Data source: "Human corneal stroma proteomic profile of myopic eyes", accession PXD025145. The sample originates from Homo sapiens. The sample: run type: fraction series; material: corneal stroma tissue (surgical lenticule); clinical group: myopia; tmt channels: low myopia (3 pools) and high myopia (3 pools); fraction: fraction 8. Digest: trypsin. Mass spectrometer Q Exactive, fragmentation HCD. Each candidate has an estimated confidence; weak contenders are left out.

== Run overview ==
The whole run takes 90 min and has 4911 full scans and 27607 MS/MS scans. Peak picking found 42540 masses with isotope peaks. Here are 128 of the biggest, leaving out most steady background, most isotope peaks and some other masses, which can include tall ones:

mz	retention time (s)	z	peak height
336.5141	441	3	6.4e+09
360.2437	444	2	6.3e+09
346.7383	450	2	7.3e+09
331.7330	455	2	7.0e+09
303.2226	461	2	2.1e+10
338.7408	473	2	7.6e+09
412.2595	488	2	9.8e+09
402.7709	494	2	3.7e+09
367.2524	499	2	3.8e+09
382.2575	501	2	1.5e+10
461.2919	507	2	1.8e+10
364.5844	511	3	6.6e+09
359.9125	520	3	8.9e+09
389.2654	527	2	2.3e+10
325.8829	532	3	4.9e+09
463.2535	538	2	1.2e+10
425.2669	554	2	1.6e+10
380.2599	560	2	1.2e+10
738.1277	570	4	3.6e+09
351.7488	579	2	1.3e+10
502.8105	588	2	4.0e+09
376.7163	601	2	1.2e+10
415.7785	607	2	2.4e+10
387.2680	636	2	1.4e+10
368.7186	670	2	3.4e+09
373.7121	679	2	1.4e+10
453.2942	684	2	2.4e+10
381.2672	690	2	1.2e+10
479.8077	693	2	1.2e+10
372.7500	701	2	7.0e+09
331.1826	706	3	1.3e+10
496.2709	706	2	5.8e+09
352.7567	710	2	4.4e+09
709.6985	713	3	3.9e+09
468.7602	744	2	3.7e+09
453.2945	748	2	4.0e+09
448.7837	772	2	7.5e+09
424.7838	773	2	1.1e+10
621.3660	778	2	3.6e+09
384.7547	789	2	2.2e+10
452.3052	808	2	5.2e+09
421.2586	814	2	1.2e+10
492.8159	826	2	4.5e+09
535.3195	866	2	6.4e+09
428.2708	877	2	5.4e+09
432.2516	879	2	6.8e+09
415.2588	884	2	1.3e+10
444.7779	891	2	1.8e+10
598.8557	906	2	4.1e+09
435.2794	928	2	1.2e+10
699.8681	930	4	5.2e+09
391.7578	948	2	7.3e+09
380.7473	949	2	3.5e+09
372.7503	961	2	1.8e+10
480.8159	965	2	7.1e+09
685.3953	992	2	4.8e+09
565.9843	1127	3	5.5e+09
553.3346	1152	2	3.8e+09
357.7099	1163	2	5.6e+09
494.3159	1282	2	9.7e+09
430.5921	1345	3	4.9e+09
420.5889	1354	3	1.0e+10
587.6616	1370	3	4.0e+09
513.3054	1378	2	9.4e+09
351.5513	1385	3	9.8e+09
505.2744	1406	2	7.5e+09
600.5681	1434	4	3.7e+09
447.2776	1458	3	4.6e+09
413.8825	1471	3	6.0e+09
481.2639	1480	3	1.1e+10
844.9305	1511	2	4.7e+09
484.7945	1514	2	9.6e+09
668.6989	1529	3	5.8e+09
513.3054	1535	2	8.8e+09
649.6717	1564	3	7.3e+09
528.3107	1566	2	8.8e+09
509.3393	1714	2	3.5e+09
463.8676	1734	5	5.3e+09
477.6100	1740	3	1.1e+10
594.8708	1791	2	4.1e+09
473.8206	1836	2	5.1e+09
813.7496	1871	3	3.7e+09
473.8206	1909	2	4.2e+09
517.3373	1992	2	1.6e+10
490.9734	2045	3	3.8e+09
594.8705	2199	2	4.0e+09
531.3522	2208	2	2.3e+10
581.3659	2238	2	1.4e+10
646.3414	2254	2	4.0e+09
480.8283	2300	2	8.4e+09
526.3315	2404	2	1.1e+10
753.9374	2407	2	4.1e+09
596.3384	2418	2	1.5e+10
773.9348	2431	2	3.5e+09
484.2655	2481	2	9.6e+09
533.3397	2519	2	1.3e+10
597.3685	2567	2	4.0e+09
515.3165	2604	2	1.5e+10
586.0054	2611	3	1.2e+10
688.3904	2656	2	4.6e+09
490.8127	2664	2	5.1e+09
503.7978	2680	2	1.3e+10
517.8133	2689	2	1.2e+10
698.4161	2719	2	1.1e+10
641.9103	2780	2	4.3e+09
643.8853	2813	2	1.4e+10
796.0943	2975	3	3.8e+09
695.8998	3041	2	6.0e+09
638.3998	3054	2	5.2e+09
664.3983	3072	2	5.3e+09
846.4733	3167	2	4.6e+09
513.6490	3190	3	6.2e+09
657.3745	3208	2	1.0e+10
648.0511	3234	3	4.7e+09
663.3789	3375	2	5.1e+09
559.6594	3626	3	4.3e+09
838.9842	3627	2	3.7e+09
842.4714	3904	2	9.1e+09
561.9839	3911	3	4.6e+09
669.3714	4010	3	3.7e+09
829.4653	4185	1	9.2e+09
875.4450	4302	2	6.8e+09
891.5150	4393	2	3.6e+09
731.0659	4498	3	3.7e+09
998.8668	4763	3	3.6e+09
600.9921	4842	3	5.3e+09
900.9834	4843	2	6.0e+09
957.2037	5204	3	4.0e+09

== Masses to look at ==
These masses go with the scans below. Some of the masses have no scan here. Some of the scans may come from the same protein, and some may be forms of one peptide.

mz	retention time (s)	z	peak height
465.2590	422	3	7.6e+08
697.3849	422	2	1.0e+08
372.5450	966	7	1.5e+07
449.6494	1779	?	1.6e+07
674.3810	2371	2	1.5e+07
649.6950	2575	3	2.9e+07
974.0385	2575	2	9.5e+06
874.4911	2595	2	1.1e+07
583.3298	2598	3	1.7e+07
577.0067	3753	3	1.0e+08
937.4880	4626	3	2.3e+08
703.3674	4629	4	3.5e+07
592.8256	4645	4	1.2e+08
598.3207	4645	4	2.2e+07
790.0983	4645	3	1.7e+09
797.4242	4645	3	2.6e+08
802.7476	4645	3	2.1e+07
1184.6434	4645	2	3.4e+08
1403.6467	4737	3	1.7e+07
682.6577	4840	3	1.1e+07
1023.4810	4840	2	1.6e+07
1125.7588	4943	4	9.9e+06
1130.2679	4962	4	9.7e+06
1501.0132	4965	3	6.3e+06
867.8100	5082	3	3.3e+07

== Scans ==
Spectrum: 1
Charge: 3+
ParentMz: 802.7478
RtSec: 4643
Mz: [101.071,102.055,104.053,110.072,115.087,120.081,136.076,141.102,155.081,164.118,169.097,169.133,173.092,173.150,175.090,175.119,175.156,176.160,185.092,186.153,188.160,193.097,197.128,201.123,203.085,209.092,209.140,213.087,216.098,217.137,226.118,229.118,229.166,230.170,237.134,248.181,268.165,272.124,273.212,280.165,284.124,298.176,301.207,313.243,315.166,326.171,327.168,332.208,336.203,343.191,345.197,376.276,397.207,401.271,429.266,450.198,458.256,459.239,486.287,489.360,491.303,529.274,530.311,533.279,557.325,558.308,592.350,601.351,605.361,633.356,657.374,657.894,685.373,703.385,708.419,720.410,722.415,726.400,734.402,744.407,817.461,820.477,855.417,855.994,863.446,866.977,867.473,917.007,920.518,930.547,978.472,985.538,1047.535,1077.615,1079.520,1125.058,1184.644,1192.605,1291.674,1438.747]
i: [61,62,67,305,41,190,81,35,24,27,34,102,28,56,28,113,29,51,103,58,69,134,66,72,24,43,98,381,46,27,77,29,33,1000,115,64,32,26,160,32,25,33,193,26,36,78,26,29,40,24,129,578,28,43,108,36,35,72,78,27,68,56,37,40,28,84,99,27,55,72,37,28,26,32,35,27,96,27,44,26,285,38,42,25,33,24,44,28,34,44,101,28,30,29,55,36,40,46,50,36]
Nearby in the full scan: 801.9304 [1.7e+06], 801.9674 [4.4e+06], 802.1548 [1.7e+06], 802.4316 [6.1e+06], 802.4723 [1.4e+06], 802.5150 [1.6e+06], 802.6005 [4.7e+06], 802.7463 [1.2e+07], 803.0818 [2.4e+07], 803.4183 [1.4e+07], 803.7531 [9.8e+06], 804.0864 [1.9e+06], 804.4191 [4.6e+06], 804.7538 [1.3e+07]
Ions assigned: no assignments
Proposed sequence: unknown

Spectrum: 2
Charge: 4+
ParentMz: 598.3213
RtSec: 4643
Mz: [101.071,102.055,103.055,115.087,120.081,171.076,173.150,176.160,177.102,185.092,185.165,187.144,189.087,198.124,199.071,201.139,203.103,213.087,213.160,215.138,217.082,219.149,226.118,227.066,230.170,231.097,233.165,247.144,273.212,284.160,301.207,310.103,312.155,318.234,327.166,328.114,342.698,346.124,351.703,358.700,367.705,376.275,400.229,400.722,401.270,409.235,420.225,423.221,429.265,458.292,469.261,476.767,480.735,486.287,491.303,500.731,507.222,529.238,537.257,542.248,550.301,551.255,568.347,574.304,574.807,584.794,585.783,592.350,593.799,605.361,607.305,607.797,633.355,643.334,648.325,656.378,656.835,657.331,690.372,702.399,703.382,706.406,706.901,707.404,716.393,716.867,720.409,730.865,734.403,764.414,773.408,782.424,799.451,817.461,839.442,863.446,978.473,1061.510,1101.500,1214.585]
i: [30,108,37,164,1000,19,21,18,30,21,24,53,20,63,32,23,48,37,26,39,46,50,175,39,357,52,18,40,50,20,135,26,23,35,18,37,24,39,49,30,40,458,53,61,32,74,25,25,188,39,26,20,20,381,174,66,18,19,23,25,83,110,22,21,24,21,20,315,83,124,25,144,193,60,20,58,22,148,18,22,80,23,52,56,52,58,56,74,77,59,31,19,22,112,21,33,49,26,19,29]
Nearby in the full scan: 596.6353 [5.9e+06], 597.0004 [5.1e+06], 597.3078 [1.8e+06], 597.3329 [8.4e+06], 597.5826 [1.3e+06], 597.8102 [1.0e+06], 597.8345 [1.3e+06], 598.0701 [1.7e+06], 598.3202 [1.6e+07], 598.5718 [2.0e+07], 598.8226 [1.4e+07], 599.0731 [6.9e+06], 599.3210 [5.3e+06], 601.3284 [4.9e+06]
Ions assigned: no assignments
Proposed sequence: no confident match

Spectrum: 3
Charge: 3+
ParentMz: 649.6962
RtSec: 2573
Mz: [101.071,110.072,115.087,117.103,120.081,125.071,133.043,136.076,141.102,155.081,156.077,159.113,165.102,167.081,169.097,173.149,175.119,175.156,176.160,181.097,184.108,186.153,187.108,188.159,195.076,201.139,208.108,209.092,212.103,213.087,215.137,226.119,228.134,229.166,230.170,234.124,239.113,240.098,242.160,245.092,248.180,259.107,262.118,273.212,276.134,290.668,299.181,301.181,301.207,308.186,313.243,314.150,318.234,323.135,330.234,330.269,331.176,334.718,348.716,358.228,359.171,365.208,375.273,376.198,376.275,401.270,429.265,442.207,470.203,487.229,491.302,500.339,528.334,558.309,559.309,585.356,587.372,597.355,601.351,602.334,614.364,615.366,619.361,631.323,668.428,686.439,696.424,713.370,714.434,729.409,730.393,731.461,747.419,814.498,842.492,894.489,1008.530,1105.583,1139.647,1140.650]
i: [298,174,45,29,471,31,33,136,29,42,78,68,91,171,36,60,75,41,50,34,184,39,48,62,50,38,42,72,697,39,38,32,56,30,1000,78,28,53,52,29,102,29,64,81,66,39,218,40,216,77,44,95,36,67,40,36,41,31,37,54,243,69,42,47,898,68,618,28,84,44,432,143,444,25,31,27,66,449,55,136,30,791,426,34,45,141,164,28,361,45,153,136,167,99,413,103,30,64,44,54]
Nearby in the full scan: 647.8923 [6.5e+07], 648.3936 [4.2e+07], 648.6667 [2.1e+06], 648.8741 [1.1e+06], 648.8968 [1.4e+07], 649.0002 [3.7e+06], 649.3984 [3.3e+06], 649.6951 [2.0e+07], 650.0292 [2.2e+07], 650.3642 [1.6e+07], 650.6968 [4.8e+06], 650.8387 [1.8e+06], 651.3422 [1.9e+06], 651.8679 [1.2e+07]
Ions assigned: 376.275 y1; 491.302 y2; 619.361 y3; 747.419 y4; 894.489 y5; 1008.530 y6; 1105.583 y7; 301.207 b1; 429.265 b2; 528.334 b3; 615.366 b4; 714.434 b5; 842.492 b6; 601.351 y3-H2O; 602.334 y3-NH3; 301.181 y3-H2O(2+); 729.409 y4-H2O; 730.393 y4-NH3; 365.208 y4-H2O(2+); 597.355 b4-H2O; 696.424 b5-H2O; 273.212 a1; 401.270 a2; 500.339 a3; 587.372 a4; 686.439 a5; 814.498 a6; 159.113 int. VS-CO; 169.097 int. VS-H2O; 184.108 int. PN-CO; 187.108 int. VS; 212.103 int. PN; 226.119 int. QP; 228.134 int. QV; 234.124 int. NF-CO; 262.118 int. NF; 276.134 int. FQ; 359.171 int. PNF; 487.229 int. QPNF; 101.071 immonium Q; 120.081 immonium F; 230.170 cleaved tag
Proposed sequence: (+229.16)-AQVSVQPNFQQDK(+229.16)
Match probability: 0.99

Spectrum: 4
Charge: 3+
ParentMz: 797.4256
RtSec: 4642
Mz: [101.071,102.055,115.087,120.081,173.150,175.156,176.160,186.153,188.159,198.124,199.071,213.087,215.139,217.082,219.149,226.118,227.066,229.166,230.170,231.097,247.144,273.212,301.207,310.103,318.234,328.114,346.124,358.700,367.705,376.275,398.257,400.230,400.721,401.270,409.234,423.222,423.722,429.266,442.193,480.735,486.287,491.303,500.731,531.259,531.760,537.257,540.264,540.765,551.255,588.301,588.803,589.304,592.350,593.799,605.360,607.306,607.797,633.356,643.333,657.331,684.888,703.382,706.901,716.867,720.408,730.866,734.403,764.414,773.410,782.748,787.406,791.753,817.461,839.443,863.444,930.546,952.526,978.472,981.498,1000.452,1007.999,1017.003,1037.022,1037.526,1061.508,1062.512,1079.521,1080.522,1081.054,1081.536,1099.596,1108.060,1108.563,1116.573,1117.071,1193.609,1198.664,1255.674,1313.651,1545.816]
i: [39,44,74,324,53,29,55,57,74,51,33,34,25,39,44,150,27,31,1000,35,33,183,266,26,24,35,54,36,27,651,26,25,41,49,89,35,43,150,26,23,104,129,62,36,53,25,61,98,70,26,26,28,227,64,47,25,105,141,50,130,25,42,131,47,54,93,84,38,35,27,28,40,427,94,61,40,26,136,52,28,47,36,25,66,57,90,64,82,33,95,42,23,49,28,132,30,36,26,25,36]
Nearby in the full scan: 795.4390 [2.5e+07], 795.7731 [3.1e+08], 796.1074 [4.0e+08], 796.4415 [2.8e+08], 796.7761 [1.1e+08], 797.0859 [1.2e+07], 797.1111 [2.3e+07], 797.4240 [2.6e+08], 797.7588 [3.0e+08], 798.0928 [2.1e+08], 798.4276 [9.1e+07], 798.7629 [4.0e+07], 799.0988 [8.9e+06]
Ions assigned: no assignments
Proposed sequence: unassigned

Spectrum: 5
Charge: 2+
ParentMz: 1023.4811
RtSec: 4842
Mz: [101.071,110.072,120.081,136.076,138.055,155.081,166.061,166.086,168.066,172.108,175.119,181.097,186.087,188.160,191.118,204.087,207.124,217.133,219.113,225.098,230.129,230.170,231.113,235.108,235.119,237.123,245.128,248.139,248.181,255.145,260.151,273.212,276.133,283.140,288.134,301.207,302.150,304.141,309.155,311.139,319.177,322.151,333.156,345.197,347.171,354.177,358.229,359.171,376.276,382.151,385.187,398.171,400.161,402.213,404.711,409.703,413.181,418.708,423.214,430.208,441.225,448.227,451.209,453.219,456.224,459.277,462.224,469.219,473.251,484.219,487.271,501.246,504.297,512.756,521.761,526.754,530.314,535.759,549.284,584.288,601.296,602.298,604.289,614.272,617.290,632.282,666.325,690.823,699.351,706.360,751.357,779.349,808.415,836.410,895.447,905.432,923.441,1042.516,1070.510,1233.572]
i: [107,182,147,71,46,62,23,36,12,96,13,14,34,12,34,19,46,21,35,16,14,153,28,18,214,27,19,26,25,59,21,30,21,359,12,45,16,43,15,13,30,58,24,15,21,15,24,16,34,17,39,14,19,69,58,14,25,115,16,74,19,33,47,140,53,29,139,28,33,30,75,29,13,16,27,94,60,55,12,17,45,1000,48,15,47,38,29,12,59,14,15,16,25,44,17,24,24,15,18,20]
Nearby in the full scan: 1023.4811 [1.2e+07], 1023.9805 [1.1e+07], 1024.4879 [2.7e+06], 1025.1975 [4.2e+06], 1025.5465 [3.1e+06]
Ions assigned: 166.086 y1; 237.123 y2; 666.325 y6; 301.207 b1; 358.229 b2; 487.271 b3; 602.298 b4; 699.351 b5; 836.410 b6; 923.441 b7; 1070.510 b8; 535.759 b8(2+); 1233.572 b9; 617.290 b9(2+); 690.823 b10(2+); 905.432 b14(2+); 219.113 y2-H2O; 584.288 b4-H2O; 526.754 b8-H2O(2+); 273.212 a1; 459.277 a3; 808.415 a6; 895.447 a7; 1042.516 a8; 283.140 int. PGQ; 302.150 int. FPG; 304.141 int. PHS-H2O; 322.151 int. PHS; 333.156 int. GQF; 347.171 int. QFA; 398.171 int. SFY; 430.208 int. FPGQ; 469.219 int. PHSF; 501.246 int. PGQFA; 632.282 int. PHSFY; 779.349 int. PHSFYF; 101.071 immonium Q; 110.072 immonium H; 120.081 immonium F; 136.076 immonium Y; 230.170 cleaved tag
Proposed sequence: (+229.16)-AGEDPHSFYFPGQFAF
Match probability: 0.99

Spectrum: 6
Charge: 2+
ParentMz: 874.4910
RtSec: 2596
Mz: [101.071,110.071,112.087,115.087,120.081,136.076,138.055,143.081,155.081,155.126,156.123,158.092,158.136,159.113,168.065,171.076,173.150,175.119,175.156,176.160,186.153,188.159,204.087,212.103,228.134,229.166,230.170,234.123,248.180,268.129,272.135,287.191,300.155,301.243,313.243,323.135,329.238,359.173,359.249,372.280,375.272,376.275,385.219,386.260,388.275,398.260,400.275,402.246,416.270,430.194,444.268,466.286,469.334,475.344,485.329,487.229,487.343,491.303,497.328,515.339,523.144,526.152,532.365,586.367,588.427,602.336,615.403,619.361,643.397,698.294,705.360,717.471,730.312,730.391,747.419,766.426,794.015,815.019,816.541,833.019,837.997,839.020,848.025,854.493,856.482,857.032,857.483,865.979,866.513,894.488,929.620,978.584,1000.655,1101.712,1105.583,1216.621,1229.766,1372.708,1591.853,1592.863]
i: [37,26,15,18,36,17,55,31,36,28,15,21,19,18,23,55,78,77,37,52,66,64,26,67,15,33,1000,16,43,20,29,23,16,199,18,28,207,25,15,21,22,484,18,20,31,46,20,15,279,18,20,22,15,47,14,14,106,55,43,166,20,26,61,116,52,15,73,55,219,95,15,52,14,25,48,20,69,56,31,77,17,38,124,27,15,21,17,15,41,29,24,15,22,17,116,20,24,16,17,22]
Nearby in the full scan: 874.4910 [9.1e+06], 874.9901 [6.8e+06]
Relative to scan 3, the neutral mass is about 199.10 Da lighter. Shared peaks include scan 3's y1, y2, y3, y4, y5 and y7. Shifted by that mass: scan 3's b3 to 329.238 (b1 here), b4 to 416.270 (b2 here), b5 to 515.339 (b3 here), b6 to 643.397 (b4 here).
Ions assigned: 376.275 y1; 491.303 y2; 619.361 y3; 747.419 y4; 894.488 y5; 1105.583 y7; 329.238 b1; 416.270 b2; 515.339 b3; 643.397 b4; 854.493 b6; 1372.708 b10; 359.249 y1-NH3; 602.336 y3-NH3; 730.391 y4-NH3; 1216.621 y8-NH3; 398.260 b2-H2O; 497.328 b3-H2O; 301.243 a1; 388.275 a2; 487.343 a3; 615.403 a4; 865.979 precursor-NH3(2+); 359.173 int. PNF; 487.229 int. QPNF; 730.312 int. PNFQQD; 101.071 immonium Q; 120.081 immonium F; 230.170 cleaved tag
Proposed sequence: (+229.16)-VSVQPNFQQDK(+229.16)
Match probability: 0.99

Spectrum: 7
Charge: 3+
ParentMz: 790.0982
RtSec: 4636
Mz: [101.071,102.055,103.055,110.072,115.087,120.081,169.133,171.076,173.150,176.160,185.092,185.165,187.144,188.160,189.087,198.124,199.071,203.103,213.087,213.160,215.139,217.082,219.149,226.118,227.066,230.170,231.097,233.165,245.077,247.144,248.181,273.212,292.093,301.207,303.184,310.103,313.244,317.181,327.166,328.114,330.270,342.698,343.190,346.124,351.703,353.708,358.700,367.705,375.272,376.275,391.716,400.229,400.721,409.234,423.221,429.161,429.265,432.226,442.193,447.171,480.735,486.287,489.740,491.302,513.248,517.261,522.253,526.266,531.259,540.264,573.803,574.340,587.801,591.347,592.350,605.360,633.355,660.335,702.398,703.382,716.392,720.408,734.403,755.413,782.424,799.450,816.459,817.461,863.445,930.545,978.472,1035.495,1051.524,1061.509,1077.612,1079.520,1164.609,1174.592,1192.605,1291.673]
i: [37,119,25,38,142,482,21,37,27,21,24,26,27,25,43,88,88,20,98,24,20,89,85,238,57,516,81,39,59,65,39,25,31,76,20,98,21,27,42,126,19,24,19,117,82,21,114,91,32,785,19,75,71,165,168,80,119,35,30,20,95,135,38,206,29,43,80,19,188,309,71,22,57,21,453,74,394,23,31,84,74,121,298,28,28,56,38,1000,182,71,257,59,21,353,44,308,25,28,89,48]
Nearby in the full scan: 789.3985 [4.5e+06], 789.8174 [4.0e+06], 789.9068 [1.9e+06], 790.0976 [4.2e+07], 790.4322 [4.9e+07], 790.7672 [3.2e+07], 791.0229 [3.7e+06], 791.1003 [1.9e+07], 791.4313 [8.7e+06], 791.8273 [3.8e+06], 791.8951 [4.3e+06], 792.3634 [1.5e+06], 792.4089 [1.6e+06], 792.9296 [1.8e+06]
Ions assigned: 376.275 y1; 491.302 y2; 592.350 y3; 720.408 y4; 817.461 y5; 409.234 y5(2+); 930.545 y6; 1077.612 y7; 301.207 b1; 429.265 b2; 486.287 b3; 633.355 b4; 734.403 b5; 863.445 b6; 978.472 b7; 1079.520 b8; 1192.605 b9; 1291.673 b10; 574.340 y3-H2O; 702.398 y4-H2O; 703.382 y4-NH3; 351.703 y4-H2O(2+); 799.450 y5-H2O; 400.229 y5-H2O(2+); 400.721 y5-NH3(2+); 716.392 b5-H2O; 1061.509 b8-H2O; 1174.592 b9-H2O; 273.212 a1; 605.360 a4; 1051.524 a8; 1164.609 a9; 185.165 int. IV-CO; 187.144 int. TI-CO; 189.087 int. DT-CO; 198.124 int. PQ-CO; 199.071 int. DT-H2O; 203.103 int. TE-CO; 213.087 int. TE-H2O; 213.160 int. IV; 215.139 int. TI; 217.082 int. DT; 219.149 int. VF-CO; 226.118 int. PQ; 227.066 int. ED-H2O; 231.097 int. TE; 245.077 int. ED; 247.144 int. VF; 327.166 int. PQT; 328.114 int. TED-H2O; 346.124 int. TED; 442.193 int. PQTD; 447.171 int. TEDT; 101.071 immonium Q; 102.055 immonium E; 120.081 immonium F; 230.170 cleaved tag
Proposed sequence: (+229.16)-AQGFTEDTIVFLPQTDK(+229.16)
Match probability: 0.99

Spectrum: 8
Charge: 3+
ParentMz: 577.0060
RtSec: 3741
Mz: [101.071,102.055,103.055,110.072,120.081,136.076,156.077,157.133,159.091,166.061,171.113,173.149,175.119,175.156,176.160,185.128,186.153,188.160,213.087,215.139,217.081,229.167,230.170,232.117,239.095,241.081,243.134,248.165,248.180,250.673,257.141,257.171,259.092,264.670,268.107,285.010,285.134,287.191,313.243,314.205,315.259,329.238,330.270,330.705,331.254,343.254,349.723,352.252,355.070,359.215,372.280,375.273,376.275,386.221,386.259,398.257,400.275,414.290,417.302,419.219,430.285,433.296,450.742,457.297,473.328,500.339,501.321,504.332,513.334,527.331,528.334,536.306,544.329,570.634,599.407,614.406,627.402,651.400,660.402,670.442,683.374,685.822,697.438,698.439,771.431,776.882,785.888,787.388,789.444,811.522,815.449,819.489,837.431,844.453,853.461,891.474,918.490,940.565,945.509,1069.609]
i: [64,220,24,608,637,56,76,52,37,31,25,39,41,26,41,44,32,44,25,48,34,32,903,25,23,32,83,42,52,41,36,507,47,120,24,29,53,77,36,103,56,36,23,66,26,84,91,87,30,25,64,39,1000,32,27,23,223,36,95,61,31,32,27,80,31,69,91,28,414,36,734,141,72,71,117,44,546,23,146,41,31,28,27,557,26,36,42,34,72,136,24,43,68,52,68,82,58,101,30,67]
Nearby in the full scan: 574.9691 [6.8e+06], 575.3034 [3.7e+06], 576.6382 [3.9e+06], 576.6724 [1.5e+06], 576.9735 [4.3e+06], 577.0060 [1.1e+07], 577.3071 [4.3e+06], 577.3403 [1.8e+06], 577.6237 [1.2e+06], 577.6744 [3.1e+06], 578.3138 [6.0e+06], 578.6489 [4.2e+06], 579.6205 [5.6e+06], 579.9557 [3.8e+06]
Ions assigned: 376.275 y1; 513.334 y2; 257.171 y2(2+); 660.402 y3; 330.705 y3(2+); 789.444 y4; 918.490 y5; 287.191 b1; 400.275 b2; 528.334 b3; 627.402 b4; 698.439 b5; 811.522 b6; 940.565 b7; 1069.609 b8; 771.431 y4-H2O; 386.221 y4-H2O(2+); 450.742 y5-H2O(2+); 372.280 a2; 500.339 a3; 599.407 a4; 670.442 a5; 157.133 int. AL-CO; 171.113 int. VA; 185.128 int. AL; 215.139 int. LE-CO; 241.081 int. EE-H2O; 243.134 int. LE; 257.141 int. FH-CO; 259.092 int. EE; 285.134 int. FH; 101.071 immonium Q; 102.055 immonium E; 110.072 immonium H; 120.081 immonium F; 230.170 cleaved tag
Proposed sequence: (+229.16)-GLQVALEEFHK(+229.16)
Match probability: 0.99

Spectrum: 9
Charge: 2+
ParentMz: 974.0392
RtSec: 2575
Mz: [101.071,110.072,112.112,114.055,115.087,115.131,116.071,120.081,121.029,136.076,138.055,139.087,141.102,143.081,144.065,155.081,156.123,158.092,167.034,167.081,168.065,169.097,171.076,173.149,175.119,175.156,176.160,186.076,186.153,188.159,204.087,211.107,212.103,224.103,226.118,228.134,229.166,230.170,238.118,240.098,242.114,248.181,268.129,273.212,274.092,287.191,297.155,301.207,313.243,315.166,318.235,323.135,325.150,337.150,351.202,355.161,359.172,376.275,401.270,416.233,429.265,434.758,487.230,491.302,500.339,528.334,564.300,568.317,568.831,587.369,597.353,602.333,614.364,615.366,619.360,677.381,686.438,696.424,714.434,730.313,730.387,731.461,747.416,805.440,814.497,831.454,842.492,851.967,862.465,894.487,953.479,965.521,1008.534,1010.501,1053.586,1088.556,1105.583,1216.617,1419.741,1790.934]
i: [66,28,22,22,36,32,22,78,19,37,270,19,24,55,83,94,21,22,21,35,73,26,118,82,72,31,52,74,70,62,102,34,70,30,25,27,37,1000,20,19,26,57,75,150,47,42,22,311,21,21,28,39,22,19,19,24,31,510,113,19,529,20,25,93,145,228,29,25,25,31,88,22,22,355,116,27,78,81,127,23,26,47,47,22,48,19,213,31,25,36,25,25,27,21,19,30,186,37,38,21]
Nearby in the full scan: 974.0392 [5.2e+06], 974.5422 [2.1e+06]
Same neutral mass as scan 3, at another charge and at about the same time. The peaks in common include that scan's b6, y1, y2, y3, y4, y5, y6 and y7.
Ions assigned: 376.275 y1; 491.302 y2; 619.360 y3; 747.416 y4; 894.487 y5; 1008.534 y6; 1105.583 y7; 1419.741 y10; 301.207 b1; 429.265 b2; 528.334 b3; 615.366 b4; 714.434 b5; 842.492 b6; 1053.586 b8; 602.333 y3-NH3; 730.387 y4-NH3; 1088.556 y7-NH3; 1216.617 y8-NH3; 597.353 b4-H2O; 696.424 b5-H2O; 273.212 a1; 401.270 a2; 500.339 a3; 587.369 a4; 686.438 a5; 814.497 a6; 965.521 precursor-NH3(2+); 212.103 int. PN; 226.118 int. QP; 228.134 int. QV; 297.155 int. QVS-H2O; 315.166 int. QVS; 359.172 int. PNF; 487.230 int. QPNF; 730.313 int. PNFQQD; 101.071 immonium Q; 120.081 immonium F; 230.170 cleaved tag
Proposed sequence: (+229.16)-AQVSVQPNFQQDK(+229.16)
Match probability: 0.99

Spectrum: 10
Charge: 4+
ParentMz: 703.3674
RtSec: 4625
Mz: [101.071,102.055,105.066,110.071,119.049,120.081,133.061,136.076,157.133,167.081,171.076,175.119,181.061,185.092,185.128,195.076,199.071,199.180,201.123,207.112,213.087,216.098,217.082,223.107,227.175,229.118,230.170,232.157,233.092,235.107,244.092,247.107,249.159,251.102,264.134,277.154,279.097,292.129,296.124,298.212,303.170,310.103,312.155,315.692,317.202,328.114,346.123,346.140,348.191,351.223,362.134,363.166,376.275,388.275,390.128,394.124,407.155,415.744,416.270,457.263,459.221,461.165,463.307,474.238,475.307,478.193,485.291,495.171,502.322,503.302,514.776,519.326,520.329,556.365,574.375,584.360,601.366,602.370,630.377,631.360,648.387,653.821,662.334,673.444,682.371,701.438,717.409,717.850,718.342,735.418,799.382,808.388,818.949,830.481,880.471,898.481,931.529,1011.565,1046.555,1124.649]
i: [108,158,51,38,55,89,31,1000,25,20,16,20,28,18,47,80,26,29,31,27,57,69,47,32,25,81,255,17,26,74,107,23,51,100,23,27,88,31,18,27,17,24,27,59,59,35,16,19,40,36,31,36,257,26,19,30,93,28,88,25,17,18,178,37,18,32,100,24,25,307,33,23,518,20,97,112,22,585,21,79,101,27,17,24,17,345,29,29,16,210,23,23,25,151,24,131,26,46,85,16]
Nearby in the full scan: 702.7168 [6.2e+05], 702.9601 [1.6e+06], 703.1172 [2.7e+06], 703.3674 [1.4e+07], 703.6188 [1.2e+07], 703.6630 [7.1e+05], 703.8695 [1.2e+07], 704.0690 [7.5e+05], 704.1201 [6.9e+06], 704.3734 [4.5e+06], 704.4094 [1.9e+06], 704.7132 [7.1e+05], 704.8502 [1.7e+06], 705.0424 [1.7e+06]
Ions assigned: 376.275 y1; 463.307 y2; 232.157 y2(2+); 520.329 y3; 648.387 y4; 735.418 y5; 898.481 y6; 1011.565 y7; 1124.649 y8; 317.202 b1; 416.270 b2; 503.302 b3; 602.370 b4; 701.438 b5; 830.481 b6; 931.529 b7; 1046.555 b8; 502.322 y3-H2O; 630.377 y4-H2O; 631.360 y4-NH3; 315.692 y4-H2O(2+); 717.409 y5-H2O; 880.471 y6-H2O; 485.291 b3-H2O; 584.360 b4-H2O; 388.275 a2; 475.307 a3; 574.375 a4; 673.444 a5; 157.133 int. AL-CO; 185.128 int. AL; 199.071 int. TD-H2O; 199.180 int. LL-CO; 201.123 int. VE-CO; 207.112 int. YA-CO; 216.098 int. SQ; 217.082 int. TD; 223.107 int. YS-CO; 227.175 int. LL; 229.118 int. VE; 233.092 int. YS-H2O; 235.107 int. YA; 244.092 int. DQ; 249.159 int. LY-CO; 251.102 int. YS; 264.134 int. QY-CO; 277.154 int. LY; 279.097 int. DY; 292.129 int. QY; 298.212 int. ALL; 328.114 int. ETD-H2O; 346.123 int. ETD; 348.191 int. YAL; 363.166 int. QYA; 394.124 int. DYD; 407.155 int. YDQ; 478.193 int. DQYA; 495.171 int. TDYD; 101.071 immonium Q; 102.055 immonium E; 136.076 immonium Y; 230.170 cleaved tag
Proposed sequence: (+229.16)-SVSVVETDYDQYALLYSQGSK(+229.16)
Match probability: 0.99

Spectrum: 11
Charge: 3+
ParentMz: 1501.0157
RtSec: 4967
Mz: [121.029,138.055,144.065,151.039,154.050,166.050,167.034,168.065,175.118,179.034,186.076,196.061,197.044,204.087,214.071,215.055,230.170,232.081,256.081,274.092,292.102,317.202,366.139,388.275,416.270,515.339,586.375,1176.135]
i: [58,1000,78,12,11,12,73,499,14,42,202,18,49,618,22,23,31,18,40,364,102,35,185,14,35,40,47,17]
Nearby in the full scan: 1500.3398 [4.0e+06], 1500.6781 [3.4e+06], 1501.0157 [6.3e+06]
Ions assigned: no assignments
Proposed sequence: no confident match

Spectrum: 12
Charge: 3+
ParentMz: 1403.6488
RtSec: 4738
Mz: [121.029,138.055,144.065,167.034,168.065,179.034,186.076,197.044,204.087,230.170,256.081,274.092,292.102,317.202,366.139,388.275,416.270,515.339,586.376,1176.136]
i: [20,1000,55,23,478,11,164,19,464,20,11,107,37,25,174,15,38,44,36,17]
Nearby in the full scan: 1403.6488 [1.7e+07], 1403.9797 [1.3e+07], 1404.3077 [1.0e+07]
Ions assigned: no assignments
Proposed sequence: no reliable match

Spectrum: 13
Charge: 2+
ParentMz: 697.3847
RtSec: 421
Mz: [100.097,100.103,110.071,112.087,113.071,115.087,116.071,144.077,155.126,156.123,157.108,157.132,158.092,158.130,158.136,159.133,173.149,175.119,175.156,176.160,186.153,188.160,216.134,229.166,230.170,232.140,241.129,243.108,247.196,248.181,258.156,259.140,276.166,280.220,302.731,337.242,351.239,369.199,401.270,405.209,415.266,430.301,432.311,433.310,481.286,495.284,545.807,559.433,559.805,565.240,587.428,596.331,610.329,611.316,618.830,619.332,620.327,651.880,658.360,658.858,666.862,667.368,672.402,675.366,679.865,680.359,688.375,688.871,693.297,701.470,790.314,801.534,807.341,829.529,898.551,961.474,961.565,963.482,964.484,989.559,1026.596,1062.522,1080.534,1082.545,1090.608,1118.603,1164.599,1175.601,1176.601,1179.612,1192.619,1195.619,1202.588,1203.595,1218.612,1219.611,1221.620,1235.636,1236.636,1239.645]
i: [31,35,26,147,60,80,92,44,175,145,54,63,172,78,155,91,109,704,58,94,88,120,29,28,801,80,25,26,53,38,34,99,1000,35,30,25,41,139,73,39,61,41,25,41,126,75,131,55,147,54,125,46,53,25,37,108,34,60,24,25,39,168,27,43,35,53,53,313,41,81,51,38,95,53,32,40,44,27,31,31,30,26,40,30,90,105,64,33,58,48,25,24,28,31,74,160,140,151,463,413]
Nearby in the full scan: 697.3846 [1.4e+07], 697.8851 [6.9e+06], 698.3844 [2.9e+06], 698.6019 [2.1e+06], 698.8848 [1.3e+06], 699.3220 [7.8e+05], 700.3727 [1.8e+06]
Ions assigned: 175.119 y1; 276.166 y2; 405.209 y3; 565.240 y4; 693.297 y5; 807.341 y6; 587.428 b1; 701.470 b2; 829.529 b3; 989.559 b4; 495.284 b4(2+); 1118.603 b5; 559.805 b5(2+); 610.329 b6(2+); 157.108 y1-H2O; 158.092 y1-NH3; 258.156 y2-H2O; 259.140 y2-NH3; 790.314 y6-NH3; 559.433 a1; 801.534 a3; 961.565 a4; 1090.608 a5; 688.375 precursor-H2O(2+); 688.871 precursor-NH3(2+); 112.087 immonium R-NH3; 230.170 cleaved tag
Proposed sequence: (+229.16)-K(+229.16)NQC(+57.02)ETR
Match probability: 0.99

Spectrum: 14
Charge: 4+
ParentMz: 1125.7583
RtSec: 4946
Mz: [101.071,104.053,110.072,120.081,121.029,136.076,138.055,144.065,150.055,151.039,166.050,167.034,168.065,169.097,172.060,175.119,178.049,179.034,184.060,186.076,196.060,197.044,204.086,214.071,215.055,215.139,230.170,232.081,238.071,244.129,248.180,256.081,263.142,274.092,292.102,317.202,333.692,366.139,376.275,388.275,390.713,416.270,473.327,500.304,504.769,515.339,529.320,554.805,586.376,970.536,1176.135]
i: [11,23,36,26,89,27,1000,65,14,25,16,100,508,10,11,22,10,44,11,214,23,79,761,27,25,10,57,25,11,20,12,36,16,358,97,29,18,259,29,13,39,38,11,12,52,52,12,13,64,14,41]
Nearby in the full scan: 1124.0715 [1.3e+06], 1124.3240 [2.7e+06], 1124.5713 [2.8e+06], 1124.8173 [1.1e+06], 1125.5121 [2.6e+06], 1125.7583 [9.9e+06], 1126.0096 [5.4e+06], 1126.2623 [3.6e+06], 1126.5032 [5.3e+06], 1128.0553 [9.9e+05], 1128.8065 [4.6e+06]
Ions assigned: no assignments
Proposed sequence: no reliable match

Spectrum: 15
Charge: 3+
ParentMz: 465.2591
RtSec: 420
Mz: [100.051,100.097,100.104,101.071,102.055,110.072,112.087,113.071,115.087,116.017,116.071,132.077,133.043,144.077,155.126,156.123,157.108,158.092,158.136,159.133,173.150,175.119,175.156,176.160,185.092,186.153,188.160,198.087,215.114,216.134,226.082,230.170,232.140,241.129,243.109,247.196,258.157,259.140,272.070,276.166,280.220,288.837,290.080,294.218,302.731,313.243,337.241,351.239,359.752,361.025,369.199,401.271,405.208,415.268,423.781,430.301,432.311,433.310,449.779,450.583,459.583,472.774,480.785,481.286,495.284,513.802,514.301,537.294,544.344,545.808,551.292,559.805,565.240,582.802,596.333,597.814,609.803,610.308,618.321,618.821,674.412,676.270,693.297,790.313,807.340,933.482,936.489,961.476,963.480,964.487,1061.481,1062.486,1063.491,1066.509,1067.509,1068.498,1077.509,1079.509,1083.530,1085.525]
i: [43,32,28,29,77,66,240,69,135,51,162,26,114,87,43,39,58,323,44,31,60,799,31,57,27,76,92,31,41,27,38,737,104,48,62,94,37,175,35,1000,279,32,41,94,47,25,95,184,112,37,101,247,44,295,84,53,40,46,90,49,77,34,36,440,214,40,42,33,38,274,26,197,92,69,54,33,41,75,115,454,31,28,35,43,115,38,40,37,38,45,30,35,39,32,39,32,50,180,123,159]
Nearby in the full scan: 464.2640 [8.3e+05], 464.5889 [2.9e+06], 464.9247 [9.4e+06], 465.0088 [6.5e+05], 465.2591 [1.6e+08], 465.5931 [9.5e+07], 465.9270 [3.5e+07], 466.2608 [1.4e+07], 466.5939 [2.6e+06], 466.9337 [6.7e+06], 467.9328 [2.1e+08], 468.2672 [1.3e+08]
The same neutral mass as scan 13, at another charge and at about the same time. Shared peaks include scan 13's b4(2+), b5(2+), y1, y2, y3, y4, y5 and y6.
Ions assigned: 175.119 y1; 276.166 y2; 405.208 y3; 565.240 y4; 693.297 y5; 807.340 y6; 294.218 b1(2+); 351.239 b2(2+); 415.268 b3(2+); 495.284 b4(2+); 559.805 b5(2+); 157.108 y1-H2O; 158.092 y1-NH3; 258.157 y2-H2O; 259.140 y2-NH3; 676.270 y5-NH3; 790.313 y6-NH3; 551.292 b5-NH3(2+); 459.583 precursor-NH3(3+); 101.071 immonium Q; 102.055 immonium E; 112.087 immonium R-NH3; 133.043 immonium C(cam); 230.170 cleaved tag
Proposed sequence: (+229.16)-K(+229.16)NQC(+57.02)ETR
Match probability: 0.99

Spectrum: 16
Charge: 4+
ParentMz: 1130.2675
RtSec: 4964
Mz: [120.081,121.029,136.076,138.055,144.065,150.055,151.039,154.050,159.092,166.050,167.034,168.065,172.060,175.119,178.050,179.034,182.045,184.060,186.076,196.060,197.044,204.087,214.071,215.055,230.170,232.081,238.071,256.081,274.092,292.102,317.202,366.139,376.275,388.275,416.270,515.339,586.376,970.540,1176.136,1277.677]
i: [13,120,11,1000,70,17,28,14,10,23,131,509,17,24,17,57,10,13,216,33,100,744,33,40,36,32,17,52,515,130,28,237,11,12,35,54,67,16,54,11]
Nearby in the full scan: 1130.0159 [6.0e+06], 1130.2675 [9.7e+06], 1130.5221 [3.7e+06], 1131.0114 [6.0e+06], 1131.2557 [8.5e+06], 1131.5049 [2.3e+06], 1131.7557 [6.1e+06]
Ions assigned: 175.119 y1; 317.202 b1; 416.270 b2; 515.339 b3; 586.376 b4; 970.540 b8; 388.275 a2; 138.055 oxonium HexNAc fragment; 144.065 oxonium HexNAc fragment; 168.065 oxonium HexNAc-2H2O; 186.076 oxonium HexNAc-H2O; 204.087 oxonium HexNAc; 274.092 oxonium NeuAc-H2O; 292.102 oxonium NeuAc; 366.139 oxonium HexHexNAc; 1176.136 Y1(2+); 1277.677 Y2(2+); 120.081 immonium F; 230.170 cleaved tag
Proposed sequence: (+229.16)-SVVAPATDGGLNLTSTFLR plus an N-glycan near 2368 Da; its composition is open, taking the precursor as the M+2 isotope peak
Match probability: 0.90

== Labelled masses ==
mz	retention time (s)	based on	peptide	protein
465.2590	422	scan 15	(+229.16)-K(+229.16)NQC(+57.02)ETR	PTGDS
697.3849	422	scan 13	(+229.16)-K(+229.16)NQC(+57.02)ETR	PTGDS
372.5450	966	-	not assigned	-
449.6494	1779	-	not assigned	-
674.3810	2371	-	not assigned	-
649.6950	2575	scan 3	(+229.16)-AQVSVQPNFQQDK(+229.16)	PTGDS
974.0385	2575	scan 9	(+229.16)-AQVSVQPNFQQDK(+229.16)	PTGDS
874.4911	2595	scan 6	(+229.16)-VSVQPNFQQDK(+229.16)	PTGDS
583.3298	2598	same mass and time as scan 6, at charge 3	(+229.16)-VSVQPNFQQDK(+229.16)	PTGDS
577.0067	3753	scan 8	(+229.16)-GLQVALEEFHK(+229.16)	RARRES2
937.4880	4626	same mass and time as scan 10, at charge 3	(+229.16)-SVSVVETDYDQYALLYSQGSK(+229.16)	PTGDS
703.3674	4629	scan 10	(+229.16)-SVSVVETDYDQYALLYSQGSK(+229.16)	PTGDS
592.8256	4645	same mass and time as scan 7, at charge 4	(+229.16)-AQGFTEDTIVFLPQTDK(+229.16)	PTGDS
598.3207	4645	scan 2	not assigned	-
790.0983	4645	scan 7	(+229.16)-AQGFTEDTIVFLPQTDK(+229.16)	PTGDS
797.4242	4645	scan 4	not assigned	-
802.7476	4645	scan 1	not assigned	-
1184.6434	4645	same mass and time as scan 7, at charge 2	(+229.16)-AQGFTEDTIVFLPQTDK(+229.16)	PTGDS
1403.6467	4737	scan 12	not assigned	-
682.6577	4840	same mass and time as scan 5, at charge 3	(+229.16)-AGEDPHSFYFPGQFAF	RARRES2
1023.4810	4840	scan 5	(+229.16)-AGEDPHSFYFPGQFAF	RARRES2
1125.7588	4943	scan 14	not assigned	-
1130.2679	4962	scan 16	(+229.16)-SVVAPATDGGLNLTSTFLR plus an N-glycan near 2368 Da; its composition is open, taking the precursor as the M+2 isotope peak	PTGDS
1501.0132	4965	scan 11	not assigned	-
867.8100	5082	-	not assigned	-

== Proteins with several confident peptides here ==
- Scans 3, 6, 7, 9, 10, 13, 15 and 16: 6 peptides of Prostaglandin-H2 D-isomerase (PTGDS, P41222). These scans cover residues 26-38, 67-92, 117-137 and 169-185 of its 190 residues.
- Scans 5 and 8: 2 peptides of Retinoic acid receptor responder protein 2 (RARRES2, Q99969). These scans cover residues 29-39 and 141-156 of its 163 residues.